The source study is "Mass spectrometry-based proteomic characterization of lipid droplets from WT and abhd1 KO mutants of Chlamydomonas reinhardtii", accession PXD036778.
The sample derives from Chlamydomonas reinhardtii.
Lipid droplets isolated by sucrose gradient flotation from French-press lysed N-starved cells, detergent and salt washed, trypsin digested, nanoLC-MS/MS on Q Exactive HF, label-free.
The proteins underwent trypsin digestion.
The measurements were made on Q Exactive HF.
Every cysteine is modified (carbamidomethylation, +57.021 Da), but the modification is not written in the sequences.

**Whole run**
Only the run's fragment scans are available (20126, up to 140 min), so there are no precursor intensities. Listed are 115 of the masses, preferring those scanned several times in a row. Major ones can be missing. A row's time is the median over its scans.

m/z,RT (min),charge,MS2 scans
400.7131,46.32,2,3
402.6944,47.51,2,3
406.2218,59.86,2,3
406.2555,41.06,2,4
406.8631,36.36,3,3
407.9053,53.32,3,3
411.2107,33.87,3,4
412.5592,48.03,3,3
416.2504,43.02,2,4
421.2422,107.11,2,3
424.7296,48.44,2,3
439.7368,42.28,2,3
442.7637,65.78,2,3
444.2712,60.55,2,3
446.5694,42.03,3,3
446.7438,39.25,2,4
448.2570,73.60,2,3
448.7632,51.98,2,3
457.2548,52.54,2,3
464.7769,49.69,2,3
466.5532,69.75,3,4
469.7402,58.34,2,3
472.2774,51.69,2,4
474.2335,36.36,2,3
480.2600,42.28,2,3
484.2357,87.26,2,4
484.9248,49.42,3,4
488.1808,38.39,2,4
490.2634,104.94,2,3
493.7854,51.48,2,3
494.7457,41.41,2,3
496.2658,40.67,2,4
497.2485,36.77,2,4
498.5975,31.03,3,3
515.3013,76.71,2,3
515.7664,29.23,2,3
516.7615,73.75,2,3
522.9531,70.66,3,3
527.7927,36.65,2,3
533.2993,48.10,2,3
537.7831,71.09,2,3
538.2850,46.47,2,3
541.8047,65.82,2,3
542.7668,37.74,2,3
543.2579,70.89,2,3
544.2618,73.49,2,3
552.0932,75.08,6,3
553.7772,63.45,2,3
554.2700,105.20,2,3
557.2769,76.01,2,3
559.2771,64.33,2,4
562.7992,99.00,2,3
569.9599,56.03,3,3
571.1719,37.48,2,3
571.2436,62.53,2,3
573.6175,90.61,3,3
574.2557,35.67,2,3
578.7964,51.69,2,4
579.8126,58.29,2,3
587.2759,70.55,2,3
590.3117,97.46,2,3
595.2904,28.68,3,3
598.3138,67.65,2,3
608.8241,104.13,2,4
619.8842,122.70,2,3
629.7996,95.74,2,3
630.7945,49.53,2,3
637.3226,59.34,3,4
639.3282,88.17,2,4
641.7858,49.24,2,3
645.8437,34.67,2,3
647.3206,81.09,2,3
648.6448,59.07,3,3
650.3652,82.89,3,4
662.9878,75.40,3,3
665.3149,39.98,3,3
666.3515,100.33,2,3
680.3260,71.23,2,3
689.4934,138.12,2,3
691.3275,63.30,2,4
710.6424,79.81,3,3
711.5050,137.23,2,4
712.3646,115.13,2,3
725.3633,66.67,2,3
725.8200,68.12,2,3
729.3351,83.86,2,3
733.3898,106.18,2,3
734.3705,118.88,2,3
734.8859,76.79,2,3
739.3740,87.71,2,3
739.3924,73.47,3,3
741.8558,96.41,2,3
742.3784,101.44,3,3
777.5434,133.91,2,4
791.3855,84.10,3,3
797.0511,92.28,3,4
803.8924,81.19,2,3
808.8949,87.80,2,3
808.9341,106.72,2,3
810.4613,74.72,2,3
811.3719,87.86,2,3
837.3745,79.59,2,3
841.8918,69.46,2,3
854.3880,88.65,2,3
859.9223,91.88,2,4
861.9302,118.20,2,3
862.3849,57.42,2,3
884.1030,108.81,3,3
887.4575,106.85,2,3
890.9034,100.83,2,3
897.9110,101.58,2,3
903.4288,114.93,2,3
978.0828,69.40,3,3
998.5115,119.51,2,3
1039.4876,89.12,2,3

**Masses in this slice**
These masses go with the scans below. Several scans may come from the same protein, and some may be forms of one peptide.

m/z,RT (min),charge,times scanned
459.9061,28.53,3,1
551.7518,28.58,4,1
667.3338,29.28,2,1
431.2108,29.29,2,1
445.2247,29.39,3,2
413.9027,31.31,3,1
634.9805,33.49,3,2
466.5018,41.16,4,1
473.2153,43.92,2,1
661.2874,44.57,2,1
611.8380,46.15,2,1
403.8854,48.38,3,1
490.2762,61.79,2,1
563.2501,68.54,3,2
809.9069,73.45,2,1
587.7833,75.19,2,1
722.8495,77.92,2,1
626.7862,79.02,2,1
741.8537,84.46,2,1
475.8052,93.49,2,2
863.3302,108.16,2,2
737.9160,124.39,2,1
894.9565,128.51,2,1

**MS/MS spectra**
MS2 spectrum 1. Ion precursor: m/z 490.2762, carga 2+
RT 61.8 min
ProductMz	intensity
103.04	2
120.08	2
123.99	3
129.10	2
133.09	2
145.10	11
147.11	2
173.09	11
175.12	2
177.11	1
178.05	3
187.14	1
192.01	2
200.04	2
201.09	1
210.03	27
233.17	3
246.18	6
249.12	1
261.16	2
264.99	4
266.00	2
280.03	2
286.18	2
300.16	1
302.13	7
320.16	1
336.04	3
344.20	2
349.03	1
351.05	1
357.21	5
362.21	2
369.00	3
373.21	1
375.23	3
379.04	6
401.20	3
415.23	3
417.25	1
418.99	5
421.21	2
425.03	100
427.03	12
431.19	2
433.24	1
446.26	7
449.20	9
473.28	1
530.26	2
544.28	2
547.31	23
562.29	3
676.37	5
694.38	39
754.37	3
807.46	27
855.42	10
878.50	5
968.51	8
Candidates:
  TALFTAEVK (99%)
Protein: Uncharacterized protein (CHLRE_02g093650v5, A8I9I9)
Fragment annotation: y6 694.38, y7 807.46, y5 547.31, a2 145.10, b2 173.09, FTAE internal 449.20, y4 446.26, TAE internal 302.13, y2 246.18, y6-H2O 676.37, y3-H2O 357.21, y8 878.50, b4-H2O 415.23, y3 375.23, TAEV internal 401.20, y1-H2O 129.10, imm. F 120.08, LFT internal 362.21, b3 286.18, y1 147.11, LFT-H2O internal 344.20, FTA internal 320.16, AEV internal 300.16, b4 433.24

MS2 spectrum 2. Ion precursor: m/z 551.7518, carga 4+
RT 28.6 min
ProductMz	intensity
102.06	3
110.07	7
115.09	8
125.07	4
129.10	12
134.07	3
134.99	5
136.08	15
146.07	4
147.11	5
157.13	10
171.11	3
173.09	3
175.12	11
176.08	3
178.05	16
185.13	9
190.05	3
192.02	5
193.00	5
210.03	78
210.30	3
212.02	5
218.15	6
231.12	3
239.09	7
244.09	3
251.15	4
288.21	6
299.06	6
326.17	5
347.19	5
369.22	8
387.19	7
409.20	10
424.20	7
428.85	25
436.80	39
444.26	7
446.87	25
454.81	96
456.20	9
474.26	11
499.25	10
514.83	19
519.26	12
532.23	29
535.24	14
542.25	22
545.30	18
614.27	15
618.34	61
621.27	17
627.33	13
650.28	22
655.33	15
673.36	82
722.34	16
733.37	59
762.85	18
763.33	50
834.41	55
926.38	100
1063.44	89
Candidates:
  AALAECM[Oxidation]KHIHYEDENTR (90%)
Protein: Terpene cyclase/mutase family member (CHLRE_01g011100v5, A0A2K3E5J2)
Fragment annotation: y7 926.38, y8 1063.44, y6 763.33, y8++ 532.23, y15+++ 650.28, y4 519.26, y1 175.12, a2 115.09, imm. H 110.07, b2-H2O 125.07, imm. E 102.06

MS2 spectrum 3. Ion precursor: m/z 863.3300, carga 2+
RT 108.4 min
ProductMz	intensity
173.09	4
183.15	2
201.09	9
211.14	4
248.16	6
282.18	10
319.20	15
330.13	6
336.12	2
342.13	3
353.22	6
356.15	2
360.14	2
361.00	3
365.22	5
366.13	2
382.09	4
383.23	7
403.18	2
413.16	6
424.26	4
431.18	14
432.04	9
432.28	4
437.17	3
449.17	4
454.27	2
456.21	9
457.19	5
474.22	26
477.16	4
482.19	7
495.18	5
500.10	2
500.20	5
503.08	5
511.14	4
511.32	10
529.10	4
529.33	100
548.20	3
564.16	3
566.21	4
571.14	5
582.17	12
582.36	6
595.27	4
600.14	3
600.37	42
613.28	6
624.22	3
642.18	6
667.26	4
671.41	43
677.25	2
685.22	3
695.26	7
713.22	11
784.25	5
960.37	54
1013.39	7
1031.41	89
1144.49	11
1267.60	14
Candidates: no confident match

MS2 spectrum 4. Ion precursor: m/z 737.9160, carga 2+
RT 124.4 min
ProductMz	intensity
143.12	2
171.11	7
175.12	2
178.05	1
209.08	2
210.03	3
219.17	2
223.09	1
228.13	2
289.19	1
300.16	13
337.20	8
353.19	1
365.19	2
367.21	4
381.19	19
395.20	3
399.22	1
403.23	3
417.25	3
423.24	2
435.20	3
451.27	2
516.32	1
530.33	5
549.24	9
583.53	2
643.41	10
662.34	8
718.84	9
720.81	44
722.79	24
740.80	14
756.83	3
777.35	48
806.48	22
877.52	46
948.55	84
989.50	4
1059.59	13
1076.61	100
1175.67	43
Candidates:
  VAEVQAAYLLLER (99%)
Protein: 1-alkyl-2-acetylglycerophosphocholine esterase (CHLRE_12g505400v5, A0A2K3D2Z9)
Fragment annotation: y9 1076.61, y8 948.55, y7 877.52, y10 1175.67, y6 806.48, y9-NH3 1059.59, b3 300.16, y5 643.41, b2 171.11, y4 530.33, y3 417.25, y1 175.12, a2 143.12, VQ internal 228.13, b4 399.22

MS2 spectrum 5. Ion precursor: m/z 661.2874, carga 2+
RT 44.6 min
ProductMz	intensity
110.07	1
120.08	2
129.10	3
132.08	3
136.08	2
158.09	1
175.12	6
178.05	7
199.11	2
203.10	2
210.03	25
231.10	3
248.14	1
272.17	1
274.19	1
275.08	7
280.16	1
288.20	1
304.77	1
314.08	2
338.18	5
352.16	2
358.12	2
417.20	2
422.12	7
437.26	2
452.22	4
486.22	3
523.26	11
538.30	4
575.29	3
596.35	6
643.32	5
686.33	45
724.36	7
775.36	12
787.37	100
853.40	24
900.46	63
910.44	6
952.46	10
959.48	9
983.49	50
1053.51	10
Candidates:
  NCM[Oxidation]ITYANYR (99%)
Protein: Terpene cyclase/mutase family member (CHLRE_01g011100v5, A0A2K3E5J2)
Fragment annotation: y6 787.37, y7 900.46, y8-CH4SO 983.49, y5 686.33, y4 523.26, b3 422.12, b2 275.08, y1 175.12, y2 338.18, y3 452.22, imm. Y 136.08, b3-CH4SO 358.12, y1-NH3 158.09

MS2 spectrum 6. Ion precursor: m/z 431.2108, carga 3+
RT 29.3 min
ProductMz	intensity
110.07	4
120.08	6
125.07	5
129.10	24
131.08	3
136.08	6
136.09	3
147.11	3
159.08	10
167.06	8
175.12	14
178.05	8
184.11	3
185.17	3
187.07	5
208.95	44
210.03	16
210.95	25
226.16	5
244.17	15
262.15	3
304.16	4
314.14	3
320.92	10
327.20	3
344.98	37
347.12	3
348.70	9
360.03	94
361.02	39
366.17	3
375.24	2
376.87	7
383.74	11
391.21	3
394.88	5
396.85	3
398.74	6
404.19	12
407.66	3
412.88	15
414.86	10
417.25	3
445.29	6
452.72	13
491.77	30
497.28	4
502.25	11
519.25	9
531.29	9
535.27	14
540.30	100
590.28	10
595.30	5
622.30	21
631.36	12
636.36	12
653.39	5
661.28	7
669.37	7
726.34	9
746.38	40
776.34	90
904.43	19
Candidates:
  TGEVKGEWCPK at M+1 (99%)
Protein: Uncharacterized protein (CHLRE_02g093650v5, A8I9I9)
Fragment annotation: y6 776.34, y1-H2O 129.10, y7 904.43, y2 244.17, y7++ 452.72, y3 404.19, y8++ 502.25, y4 590.28, y10++ 595.30, y2-H2O 226.16, b5-H2O 497.28, y1 147.11, a2 131.08

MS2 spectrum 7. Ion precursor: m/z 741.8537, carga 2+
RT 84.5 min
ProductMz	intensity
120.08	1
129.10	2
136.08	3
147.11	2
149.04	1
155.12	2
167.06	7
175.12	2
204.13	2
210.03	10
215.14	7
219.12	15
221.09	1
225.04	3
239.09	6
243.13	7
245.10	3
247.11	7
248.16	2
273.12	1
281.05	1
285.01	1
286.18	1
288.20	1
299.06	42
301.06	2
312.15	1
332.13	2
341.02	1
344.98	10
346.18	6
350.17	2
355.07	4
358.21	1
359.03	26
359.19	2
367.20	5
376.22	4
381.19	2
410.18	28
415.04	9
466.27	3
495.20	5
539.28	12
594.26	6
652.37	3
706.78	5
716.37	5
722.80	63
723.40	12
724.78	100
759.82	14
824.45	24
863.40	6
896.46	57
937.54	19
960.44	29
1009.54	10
Candidates:
  M[Oxidation]VYLPM[Oxidation]SYVYGK (99%)
Protein: Terpene cyclase/mutase family member (CHLRE_01g011100v5, A0A2K3E5J2)
Fragment annotation: y8-CH4SO 896.46, y8 960.44, b3 410.18, a2 219.12, y9-CH4SO 1009.54, b2 247.11, y7 863.40, b3-CH4SO 346.18, y3 367.20, y6 716.37, y4 466.27, imm. Y 136.08, y2 204.13, y3-NH3 350.17, y1-H2O 129.10, y1 147.11

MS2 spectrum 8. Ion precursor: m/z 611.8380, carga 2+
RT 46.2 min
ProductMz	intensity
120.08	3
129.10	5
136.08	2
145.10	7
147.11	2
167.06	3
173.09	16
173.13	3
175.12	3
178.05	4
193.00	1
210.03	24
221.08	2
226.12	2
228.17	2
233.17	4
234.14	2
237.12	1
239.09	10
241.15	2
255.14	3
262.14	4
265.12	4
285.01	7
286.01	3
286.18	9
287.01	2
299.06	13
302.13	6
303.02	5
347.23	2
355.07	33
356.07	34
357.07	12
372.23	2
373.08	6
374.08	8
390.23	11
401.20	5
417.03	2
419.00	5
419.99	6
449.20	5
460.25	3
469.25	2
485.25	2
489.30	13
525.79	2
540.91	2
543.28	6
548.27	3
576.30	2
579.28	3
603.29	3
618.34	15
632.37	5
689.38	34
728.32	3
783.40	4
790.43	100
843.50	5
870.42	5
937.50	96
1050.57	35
Relative to scan 1, this peptide measures about 243.12 Da heavier. Shared peaks include scan 1's b2, b3 and y1. Shifted by that mass: that scan's y2 to 489.30 (y4 here), y3 to 618.34 (y5 here), y4 to 689.38 (y6 here), y5 to 790.43 (y7 here), y6 to 937.50 (y8 here).
Candidates:
  TALFTAEVKDK (99%)
Protein: Uncharacterized protein (CHLRE_02g093650v5, A8I9I9)
Fragment annotation: y7 790.43, y8 937.50, y9 1050.57, y6 689.38, b2 173.09, y5 618.34, y4 489.30, y3 390.23, b3 286.18, a2 145.10, TAE internal 302.13, TAEV internal 401.20, FTAE internal 449.20, y1-H2O 129.10, y2 262.14, imm. F 120.08, y8-H2O++ 460.25, y3-H2O 372.23, VK internal 228.17, y8++ 469.25, y9++ 525.79, y1 147.11

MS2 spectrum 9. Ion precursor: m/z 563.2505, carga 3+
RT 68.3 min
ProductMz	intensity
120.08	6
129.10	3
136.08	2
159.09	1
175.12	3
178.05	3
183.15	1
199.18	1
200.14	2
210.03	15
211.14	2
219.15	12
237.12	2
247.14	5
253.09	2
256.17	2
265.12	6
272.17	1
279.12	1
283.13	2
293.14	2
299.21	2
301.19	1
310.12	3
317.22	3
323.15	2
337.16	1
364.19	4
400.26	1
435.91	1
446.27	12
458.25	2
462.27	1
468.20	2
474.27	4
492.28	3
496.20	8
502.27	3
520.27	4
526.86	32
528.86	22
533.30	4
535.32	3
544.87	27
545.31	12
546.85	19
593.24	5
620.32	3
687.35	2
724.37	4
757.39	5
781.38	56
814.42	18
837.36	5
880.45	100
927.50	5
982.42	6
Candidates:
  DHGWPISDCSSEGLK (90%)
Protein: Terpene cyclase/mutase family member (CHLRE_01g011100v5, A0A2K3E5J2)
Fragment annotation: b4 496.20, y9 982.42, b5 593.24, y5 533.30, y6 620.32, y1-H2O 129.10, y3 317.22, b3 310.12, y3-H2O 299.21, b2 253.09, imm. W 159.09

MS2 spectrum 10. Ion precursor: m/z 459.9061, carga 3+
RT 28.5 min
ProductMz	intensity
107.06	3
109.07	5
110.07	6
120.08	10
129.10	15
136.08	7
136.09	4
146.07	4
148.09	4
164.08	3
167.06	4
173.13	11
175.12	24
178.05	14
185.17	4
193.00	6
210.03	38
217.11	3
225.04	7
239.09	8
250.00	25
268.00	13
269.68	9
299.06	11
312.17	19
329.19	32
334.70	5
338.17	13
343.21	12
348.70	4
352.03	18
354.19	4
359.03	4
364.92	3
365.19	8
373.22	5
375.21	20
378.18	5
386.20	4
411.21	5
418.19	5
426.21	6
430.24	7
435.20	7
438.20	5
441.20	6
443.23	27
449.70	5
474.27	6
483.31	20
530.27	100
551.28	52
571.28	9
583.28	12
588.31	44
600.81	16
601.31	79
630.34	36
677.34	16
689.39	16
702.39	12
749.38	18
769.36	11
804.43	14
Candidates:
  LVRNM[Oxidation]FASNPGR (99%)
Protein: Flagellar associated protein (CHLRE_02g081050v5, A0A2K3E0J7)
Fragment annotation: y5 530.27, y6 601.31, y10-CH4SO++ 551.28, b5 630.34, y3 329.19, y4 443.23, y1 175.12, b4 483.31, y3-NH3 312.17, y10++ 583.28, imm. F 120.08, y4-NH3 426.21, a2 185.17

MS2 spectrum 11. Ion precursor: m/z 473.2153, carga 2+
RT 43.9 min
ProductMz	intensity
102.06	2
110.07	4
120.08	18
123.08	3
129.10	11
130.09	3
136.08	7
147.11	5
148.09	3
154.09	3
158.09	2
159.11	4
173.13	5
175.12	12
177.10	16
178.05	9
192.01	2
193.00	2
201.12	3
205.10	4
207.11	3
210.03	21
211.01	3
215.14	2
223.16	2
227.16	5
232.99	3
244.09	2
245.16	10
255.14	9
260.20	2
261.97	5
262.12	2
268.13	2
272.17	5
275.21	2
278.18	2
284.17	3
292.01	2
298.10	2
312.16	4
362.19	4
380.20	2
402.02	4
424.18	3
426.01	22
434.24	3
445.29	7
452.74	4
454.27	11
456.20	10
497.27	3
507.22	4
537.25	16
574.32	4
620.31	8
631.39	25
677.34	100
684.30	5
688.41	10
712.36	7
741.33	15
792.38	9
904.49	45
Candidates:
  GFGFSQM[Oxidation]R (95%)
Protein: Yos1-like protein (CHLRE_06g299750v5, A8INW7)
Fragment annotation: y6-CH4SO 677.34, imm. F 120.08, a2 177.10, y4 537.25, y6 741.33, y1 175.12, y5-CH4SO 620.31, y5 684.30, b2 205.10, b3 262.12, y1-NH3 158.09

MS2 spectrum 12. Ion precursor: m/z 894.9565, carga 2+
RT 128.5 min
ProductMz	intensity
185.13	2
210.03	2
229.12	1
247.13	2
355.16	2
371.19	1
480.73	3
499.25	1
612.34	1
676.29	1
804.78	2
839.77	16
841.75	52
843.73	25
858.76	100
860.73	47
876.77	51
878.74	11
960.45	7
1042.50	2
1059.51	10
Candidates:
  ALAGADLSNM[Oxidation]VVEVGVDL (90%)
Protein: EF-hand domain-containing protein (CHLRE_15g641250v5, A8JHJ4)
Fragment annotation: b11 1059.51, b10 960.45, y2 247.13, b2 185.13, b6 499.25, b7 612.34, y2-H2O 229.12

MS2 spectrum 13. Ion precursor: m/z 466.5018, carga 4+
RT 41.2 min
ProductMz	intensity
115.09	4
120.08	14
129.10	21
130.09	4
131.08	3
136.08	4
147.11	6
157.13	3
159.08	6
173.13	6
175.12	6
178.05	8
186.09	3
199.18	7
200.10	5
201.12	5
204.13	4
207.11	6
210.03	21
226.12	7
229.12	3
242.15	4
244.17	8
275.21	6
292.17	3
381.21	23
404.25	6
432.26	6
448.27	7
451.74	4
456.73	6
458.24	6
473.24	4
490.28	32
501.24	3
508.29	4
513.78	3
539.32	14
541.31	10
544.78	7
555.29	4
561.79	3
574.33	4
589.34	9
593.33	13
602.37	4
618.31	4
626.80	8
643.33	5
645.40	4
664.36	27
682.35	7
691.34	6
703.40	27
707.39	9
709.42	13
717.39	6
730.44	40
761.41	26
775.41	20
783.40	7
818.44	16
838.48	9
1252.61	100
Candidates:
  AAILNKPDSDEGLTYKK (90%)
Protein: Phosphoribosylformylglycinamidine cyclo-ligase (CHLRE_07g318750v5, A8I6R4)
Fragment annotation: y11 1252.61, y1-H2O 129.10, y4 539.32, y6 709.42, y11++ 626.80, y1 147.11, y2 275.21, y1-NH3 130.09, imm. Y 136.08, a2 115.09

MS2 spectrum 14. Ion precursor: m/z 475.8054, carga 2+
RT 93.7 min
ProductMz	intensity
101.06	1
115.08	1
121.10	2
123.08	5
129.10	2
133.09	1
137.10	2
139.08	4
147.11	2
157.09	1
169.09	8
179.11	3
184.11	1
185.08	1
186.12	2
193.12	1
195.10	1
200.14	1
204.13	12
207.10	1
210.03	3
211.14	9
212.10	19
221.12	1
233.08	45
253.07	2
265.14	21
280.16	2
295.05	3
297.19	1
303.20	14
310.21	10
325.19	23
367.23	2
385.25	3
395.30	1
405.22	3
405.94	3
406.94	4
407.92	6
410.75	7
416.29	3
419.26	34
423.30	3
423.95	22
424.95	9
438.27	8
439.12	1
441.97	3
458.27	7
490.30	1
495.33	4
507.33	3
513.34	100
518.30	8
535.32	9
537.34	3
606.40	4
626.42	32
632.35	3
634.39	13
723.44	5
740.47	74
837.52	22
Candidates:
  LPNLPLVGK (99%)
Protein: Uncharacterized protein (CHLRE_02g093650v5, A8I9I9)
Fragment annotation: y5 513.34, y7 740.47, y8++ 419.26, y6 626.42, b3 325.19, y8 837.52, PN internal 212.10, y3 303.20, PNLPLV internal 634.39, y2 204.13, PLV internal 310.21, b5 535.32, b2 211.14, b4 438.27, b5-NH3 518.30, y8-NH3++ 410.75, y7-NH3 723.44, a5 507.33, y4 416.29, LPLV internal 423.30, y1-H2O 129.10, y1 147.11, PLVG internal 367.23, y2-H2O 186.12, PN-CO internal 184.11, a3 297.19

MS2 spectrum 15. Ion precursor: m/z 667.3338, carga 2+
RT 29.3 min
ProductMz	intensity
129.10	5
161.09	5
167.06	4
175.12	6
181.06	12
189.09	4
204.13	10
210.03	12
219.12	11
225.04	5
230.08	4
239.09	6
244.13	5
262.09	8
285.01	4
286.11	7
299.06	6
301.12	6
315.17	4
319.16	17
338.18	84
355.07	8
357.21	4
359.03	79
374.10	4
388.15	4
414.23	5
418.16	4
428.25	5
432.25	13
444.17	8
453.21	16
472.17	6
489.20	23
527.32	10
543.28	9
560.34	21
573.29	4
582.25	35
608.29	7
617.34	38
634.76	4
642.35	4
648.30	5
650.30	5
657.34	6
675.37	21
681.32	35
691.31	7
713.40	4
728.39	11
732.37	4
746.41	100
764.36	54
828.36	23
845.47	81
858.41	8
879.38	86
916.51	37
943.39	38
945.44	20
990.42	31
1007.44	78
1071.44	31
Candidates:
  TSDNAVADKIDGK (99%)
Protein: Flagellar associated protein (CHLRE_02g081050v5, A0A2K3E0J7)
Fragment annotation: y7 746.41, y8 845.47, y9 916.51, b5 489.20, y6 675.37, y5 560.34, y3 319.16, y4 432.25, y7-H2O 728.39, y2 204.13, b3-H2O 286.11, b5-NH3 472.17, DNA internal 301.12, y4-H2O 414.23, ADKI internal 428.25, a2 161.09, y1-H2O 129.10, b4 418.16, SDNA internal 388.15, y11++ 573.29, b2 189.09, DKI internal 357.21, ADK internal 315.17
Likely interfering peptide: NM[Oxidation]QDM[Oxidation]VEDYR [z=2] - y1 175.12, b2 262.09, y2 338.18, y3 453.21, y4 582.25, y5 681.32, y6 828.36, y7 943.39, y8 1071.44

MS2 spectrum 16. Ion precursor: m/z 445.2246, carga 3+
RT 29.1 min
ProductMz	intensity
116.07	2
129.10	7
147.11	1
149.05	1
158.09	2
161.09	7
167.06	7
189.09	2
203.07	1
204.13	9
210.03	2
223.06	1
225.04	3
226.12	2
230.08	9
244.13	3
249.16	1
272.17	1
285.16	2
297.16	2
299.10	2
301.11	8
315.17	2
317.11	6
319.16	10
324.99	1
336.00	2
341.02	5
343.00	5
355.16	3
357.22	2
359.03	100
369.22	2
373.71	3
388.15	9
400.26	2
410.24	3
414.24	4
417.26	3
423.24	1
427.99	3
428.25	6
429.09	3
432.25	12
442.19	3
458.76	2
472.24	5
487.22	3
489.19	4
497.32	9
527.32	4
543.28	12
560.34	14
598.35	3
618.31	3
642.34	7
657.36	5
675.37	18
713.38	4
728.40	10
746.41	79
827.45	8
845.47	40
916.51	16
Same neutral mass as scan 15, in a different charge state and at about the same time. Recurring here: that scan's y2, y3, y4, y5, y6, y7, y8 and y9.
Candidates:
  TSDNAVADKIDGK (99%)
Protein: Flagellar associated protein (CHLRE_02g081050v5, A0A2K3E0J7)
Fragment annotation: y7 746.41, y8 845.47, y6 675.37, y9 916.51, y5 560.34, y4 432.25, y3 319.16, y7-H2O 728.40, y2 204.13, SDNA internal 388.15, DN internal 230.08, DNA internal 301.11, a2 161.09, y1-H2O 129.10, ADKI internal 428.25, SDN internal 317.11, y6-H2O 657.36, DKID internal 472.24, y4-H2O 414.24, b5 489.19, y7++ 373.71, DK internal 244.13, DKI internal 357.22, ADK internal 315.17, b2 189.09, NAV internal 285.16, y9++ 458.76, SDN-H2O internal 299.10, y8++ 423.24, SD internal 203.07, y1 147.11

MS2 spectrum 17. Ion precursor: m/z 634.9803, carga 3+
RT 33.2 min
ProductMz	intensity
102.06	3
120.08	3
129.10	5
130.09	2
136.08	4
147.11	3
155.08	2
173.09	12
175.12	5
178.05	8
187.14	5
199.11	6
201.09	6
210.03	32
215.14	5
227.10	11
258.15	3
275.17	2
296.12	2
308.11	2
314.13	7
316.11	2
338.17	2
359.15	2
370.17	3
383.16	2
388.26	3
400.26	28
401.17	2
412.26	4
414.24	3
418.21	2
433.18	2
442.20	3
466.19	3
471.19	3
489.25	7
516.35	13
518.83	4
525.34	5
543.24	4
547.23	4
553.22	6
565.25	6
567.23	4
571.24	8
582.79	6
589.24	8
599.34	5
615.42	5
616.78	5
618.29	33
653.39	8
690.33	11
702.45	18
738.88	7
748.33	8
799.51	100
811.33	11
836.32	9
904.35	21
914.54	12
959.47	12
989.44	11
Candidates:
  AEPESSTSAEDPSVKLQK (99%)
Protein: Cyanobacterial aminoacyl-tRNA synthetase CAAD domain-containing protein (CHLRE_10g433950v5, A8IAW5)
Fragment annotation: y7 799.51, y7++ 400.26, y6 702.45, y4 516.35, y8 914.54, a2 173.09, PESSTS internal 589.24, PES internal 314.13, y14++ 738.88, b2 201.09, y1-H2O 129.10, y5 615.42, PSVKL internal 525.34, PSVK internal 412.26, y1 147.11, imm. E 102.06, y2-NH3 258.15, y3 388.26, PESS internal 401.17, y2 275.17, PES-H2O internal 296.12, AED internal 316.11, y1-NH3 130.09

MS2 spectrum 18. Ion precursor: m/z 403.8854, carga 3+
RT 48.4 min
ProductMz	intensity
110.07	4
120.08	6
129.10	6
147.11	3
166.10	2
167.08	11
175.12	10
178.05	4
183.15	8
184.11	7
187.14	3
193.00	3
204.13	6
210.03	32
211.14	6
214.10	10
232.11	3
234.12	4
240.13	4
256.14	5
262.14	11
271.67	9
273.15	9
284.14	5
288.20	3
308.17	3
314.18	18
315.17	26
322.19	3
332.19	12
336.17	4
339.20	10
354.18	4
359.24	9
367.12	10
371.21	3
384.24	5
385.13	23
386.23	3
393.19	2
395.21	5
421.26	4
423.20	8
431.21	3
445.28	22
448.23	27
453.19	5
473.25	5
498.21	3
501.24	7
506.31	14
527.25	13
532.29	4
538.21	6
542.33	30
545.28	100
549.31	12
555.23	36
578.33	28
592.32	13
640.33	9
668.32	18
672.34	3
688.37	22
Candidates:
  CSHLGLPIQGK (99%)
Protein: Uncharacterized protein (CHLRE_02g093650v5, A8I9I9)
Fragment annotation: b5 555.23, y5 542.33, y3-NH3 315.17, b3 385.13, y4 445.28, b6 668.32, y3-H2O 314.18, y3 332.19, PIQ internal 339.20, b3-H2O 367.12, a6 640.33, y5++ 271.67, y1-H2O 129.10, y2 204.13, SHLG internal 395.21, imm. H 110.07, HLGL internal 421.26, b4 498.21, y1 147.11, HLG internal 308.17

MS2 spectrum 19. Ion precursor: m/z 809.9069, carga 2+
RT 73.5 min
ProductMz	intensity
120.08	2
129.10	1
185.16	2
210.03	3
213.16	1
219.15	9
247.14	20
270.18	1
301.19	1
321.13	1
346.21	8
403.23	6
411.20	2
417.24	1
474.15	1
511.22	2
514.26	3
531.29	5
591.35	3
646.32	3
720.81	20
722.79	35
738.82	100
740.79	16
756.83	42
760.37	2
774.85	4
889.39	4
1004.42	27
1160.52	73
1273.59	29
Candidates:
  FVVIGVDENDQNAAK (99%)
Protein: Chlorophyll a-b binding protein CP29 (Lhcb4, Q93WD2)
Fragment annotation: y11 1160.52, y12 1273.59, y9 1004.42, b2 247.14, a2 219.15, b3 346.21, y4 403.23, y5 531.29, y8 889.39, y5-NH3 514.26, y6 646.32, y7 760.37, VI-CO internal 185.16, imm. F 120.08, VIG internal 270.18, DEND internal 474.15, VI internal 213.16, y1-H2O 129.10

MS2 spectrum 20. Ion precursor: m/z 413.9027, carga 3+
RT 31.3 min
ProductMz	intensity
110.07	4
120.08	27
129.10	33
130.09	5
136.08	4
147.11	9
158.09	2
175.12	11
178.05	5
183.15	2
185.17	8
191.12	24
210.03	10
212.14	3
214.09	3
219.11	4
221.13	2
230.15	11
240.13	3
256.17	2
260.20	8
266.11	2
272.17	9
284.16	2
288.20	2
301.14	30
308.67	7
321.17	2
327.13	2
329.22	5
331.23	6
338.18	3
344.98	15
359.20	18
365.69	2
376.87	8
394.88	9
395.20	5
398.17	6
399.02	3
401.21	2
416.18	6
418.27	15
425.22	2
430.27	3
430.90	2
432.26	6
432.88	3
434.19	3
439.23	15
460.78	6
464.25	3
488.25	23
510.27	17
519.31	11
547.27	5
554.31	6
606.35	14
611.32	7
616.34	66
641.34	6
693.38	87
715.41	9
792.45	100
Candidates:
  AFTKVSSTSALK (99%)
Protein: Uncharacterized protein (CHLRE_02g093650v5, A8I9I9)
Fragment annotation: y8 792.45, y7 693.38, b6-H2O 616.34, y1-H2O 129.10, imm. F 120.08, a2 191.12, y4 418.27, y6 606.35, TK internal 230.15, y5 519.31, y1 147.11, y2 260.20, b6-H2O++ 308.67, y9++ 460.78, y3 331.23, TKV internal 329.22, y1-NH3 130.09, b2 219.11, TK-H2O internal 212.14

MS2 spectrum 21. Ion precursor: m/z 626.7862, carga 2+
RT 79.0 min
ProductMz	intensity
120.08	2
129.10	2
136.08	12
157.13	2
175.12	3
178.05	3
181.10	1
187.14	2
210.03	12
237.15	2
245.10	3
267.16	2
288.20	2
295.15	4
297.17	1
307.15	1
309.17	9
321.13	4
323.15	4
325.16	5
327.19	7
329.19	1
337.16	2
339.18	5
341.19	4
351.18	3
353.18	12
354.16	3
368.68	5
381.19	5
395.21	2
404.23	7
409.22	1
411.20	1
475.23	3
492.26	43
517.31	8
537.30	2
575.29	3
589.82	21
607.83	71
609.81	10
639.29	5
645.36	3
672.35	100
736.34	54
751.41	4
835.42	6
Candidates:
  [Gln->pyro-Glu]-QELYPM[Oxidation]PYGR (99%)
Protein: Terpene cyclase/mutase family member (CHLRE_01g011100v5, A0A2K3E5J2)
Fragment annotation: y6-CH4SO 672.35, y6 736.34, y4 492.26, imm. Y 136.08, y6++ 368.68, y5 639.29, y1 175.12, y5-CH4SO 575.29, b3 354.16, y4-NH3 475.23, y3 395.21

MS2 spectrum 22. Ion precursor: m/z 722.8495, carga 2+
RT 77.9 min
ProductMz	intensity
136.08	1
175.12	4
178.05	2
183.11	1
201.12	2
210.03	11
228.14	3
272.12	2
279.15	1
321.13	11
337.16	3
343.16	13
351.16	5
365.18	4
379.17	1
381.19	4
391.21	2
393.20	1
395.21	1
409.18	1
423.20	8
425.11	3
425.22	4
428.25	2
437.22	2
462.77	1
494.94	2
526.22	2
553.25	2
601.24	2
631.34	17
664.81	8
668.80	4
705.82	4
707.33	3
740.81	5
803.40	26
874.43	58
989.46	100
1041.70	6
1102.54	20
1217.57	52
Candidates:
  AGVDIDAGDELVDR (99%)
Protein: Phosphoribosylformylglycinamidine cyclo-ligase (CHLRE_07g318750v5, A8I6R4)
Fragment annotation: y9 989.46, y8 874.43, y11 1217.57, y7 803.40, y10 1102.54, y5 631.34, b4 343.16, y1 175.12, b3 228.14, GVD internal 272.12, y7-H2O++ 393.20

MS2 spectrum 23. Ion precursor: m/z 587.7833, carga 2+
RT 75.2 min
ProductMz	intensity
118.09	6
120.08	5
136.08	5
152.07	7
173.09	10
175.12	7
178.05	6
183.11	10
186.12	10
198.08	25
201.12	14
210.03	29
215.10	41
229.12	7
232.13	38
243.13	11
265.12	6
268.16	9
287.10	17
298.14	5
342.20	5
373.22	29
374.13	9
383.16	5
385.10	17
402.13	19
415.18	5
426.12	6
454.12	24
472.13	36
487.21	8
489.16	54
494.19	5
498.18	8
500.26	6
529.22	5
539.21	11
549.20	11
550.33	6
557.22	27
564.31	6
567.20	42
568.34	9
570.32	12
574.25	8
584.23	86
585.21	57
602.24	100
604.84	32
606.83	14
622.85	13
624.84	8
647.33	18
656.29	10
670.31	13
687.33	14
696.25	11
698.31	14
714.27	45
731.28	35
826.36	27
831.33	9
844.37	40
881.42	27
Candidates:
  ISDNGDIEVNV (99%)
Protein: Uncharacterized protein (CHLRE_02g093650v5, A8I9I9)
Fragment annotation: b6 602.24, b6-H2O 584.23, b6-NH3 585.21, y2-NH3 215.10, b8 844.37, y2 232.13, b8-H2O 826.36, DNGD internal 402.13, DNG internal 287.10, b2 201.12, b2-H2O 183.11, SDNG internal 374.13, b5 487.21, y1 118.09, IEV internal 342.20, GDIE internal 415.18, b3-H2O 298.14

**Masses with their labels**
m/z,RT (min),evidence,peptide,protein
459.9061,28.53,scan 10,LVRNM[Oxidation]FASNPGR,Flagellar associated protein (A0A2K3E0J7)
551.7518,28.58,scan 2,AALAECM[Oxidation]KHIHYEDENTR,Terpene cyclase/mutase family member (A0A2K3E5J2)
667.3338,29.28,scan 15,TSDNAVADKIDGK,Flagellar associated protein (A0A2K3E0J7)
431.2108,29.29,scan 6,TGEVKGEWCPK at M+1,Uncharacterized protein (A8I9I9)
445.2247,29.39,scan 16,TSDNAVADKIDGK,Flagellar associated protein (A0A2K3E0J7)
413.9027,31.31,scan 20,AFTKVSSTSALK,Uncharacterized protein (A8I9I9)
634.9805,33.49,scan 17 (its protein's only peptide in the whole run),AEPESSTSAEDPSVKLQK,Cyanobacterial aminoacyl-tRNA synthetase CAAD domain-containing protein (A8IAW5) (rests on one peptide)
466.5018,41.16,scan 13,AAILNKPDSDEGLTYKK,Phosphoribosylformylglycinamidine cyclo-ligase (A8I6R4)
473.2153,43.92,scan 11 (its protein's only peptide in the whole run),GFGFSQM[Oxidation]R,Yos1-like protein (A8INW7) (rests on one peptide)
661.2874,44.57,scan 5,NCM[Oxidation]ITYANYR,Terpene cyclase/mutase family member (A0A2K3E5J2)
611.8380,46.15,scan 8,TALFTAEVKDK,Uncharacterized protein (A8I9I9)
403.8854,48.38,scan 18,CSHLGLPIQGK,Uncharacterized protein (A8I9I9)
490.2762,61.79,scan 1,TALFTAEVK,Uncharacterized protein (A8I9I9)
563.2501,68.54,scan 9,DHGWPISDCSSEGLK,Terpene cyclase/mutase family member (A0A2K3E5J2)
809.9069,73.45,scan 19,FVVIGVDENDQNAAK,Lhcb4
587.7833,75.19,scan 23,ISDNGDIEVNV,Uncharacterized protein (A8I9I9)
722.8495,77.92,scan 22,AGVDIDAGDELVDR,Phosphoribosylformylglycinamidine cyclo-ligase (A8I6R4)
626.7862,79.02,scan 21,[Gln->pyro-Glu]-QELYPM[Oxidation]PYGR,Terpene cyclase/mutase family member (A0A2K3E5J2)
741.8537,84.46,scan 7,M[Oxidation]VYLPM[Oxidation]SYVYGK,Terpene cyclase/mutase family member (A0A2K3E5J2)
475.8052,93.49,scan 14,LPNLPLVGK,Uncharacterized protein (A8I9I9)
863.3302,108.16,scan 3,unknown,-
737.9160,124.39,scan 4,VAEVQAAYLLLER,1-alkyl-2-acetylglycerophosphocholine esterase (A0A2K3D2Z9)
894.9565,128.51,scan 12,ALAGADLSNM[Oxidation]VVEVGVDL,EF-hand domain-containing protein (A8JHJ4)

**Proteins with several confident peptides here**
- Scans 1, 6, 8, 14, 18, 20 and 23: 7 peptides of Uncharacterized protein (CHLRE_02g093650v5, A8I9I9). These scans cover residues 24-35, 66-87, 102-121 and 135-145 of its 145 residues.
- Scans 2, 5, 7, 9 and 21: 5 peptides of Terpene cyclase/mutase family member (CHLRE_01g011100v5, A0A2K3E5J2). These scans cover residues 263-274, 289-298, 343-360, 475-489 and 739-748 of its 774 residues.
- Scans 10, 15 and 16: 2 peptides of Flagellar associated protein (CHLRE_02g081050v5, A0A2K3E0J7). These scans cover residues 165-177 and 429-440 of its 529 residues.
- Scans 13 and 22: 2 peptides of Phosphoribosylformylglycinamidine cyclo-ligase (CHLRE_07g318750v5, A8I6R4). These scans cover residues 39-69 of its 373 residues.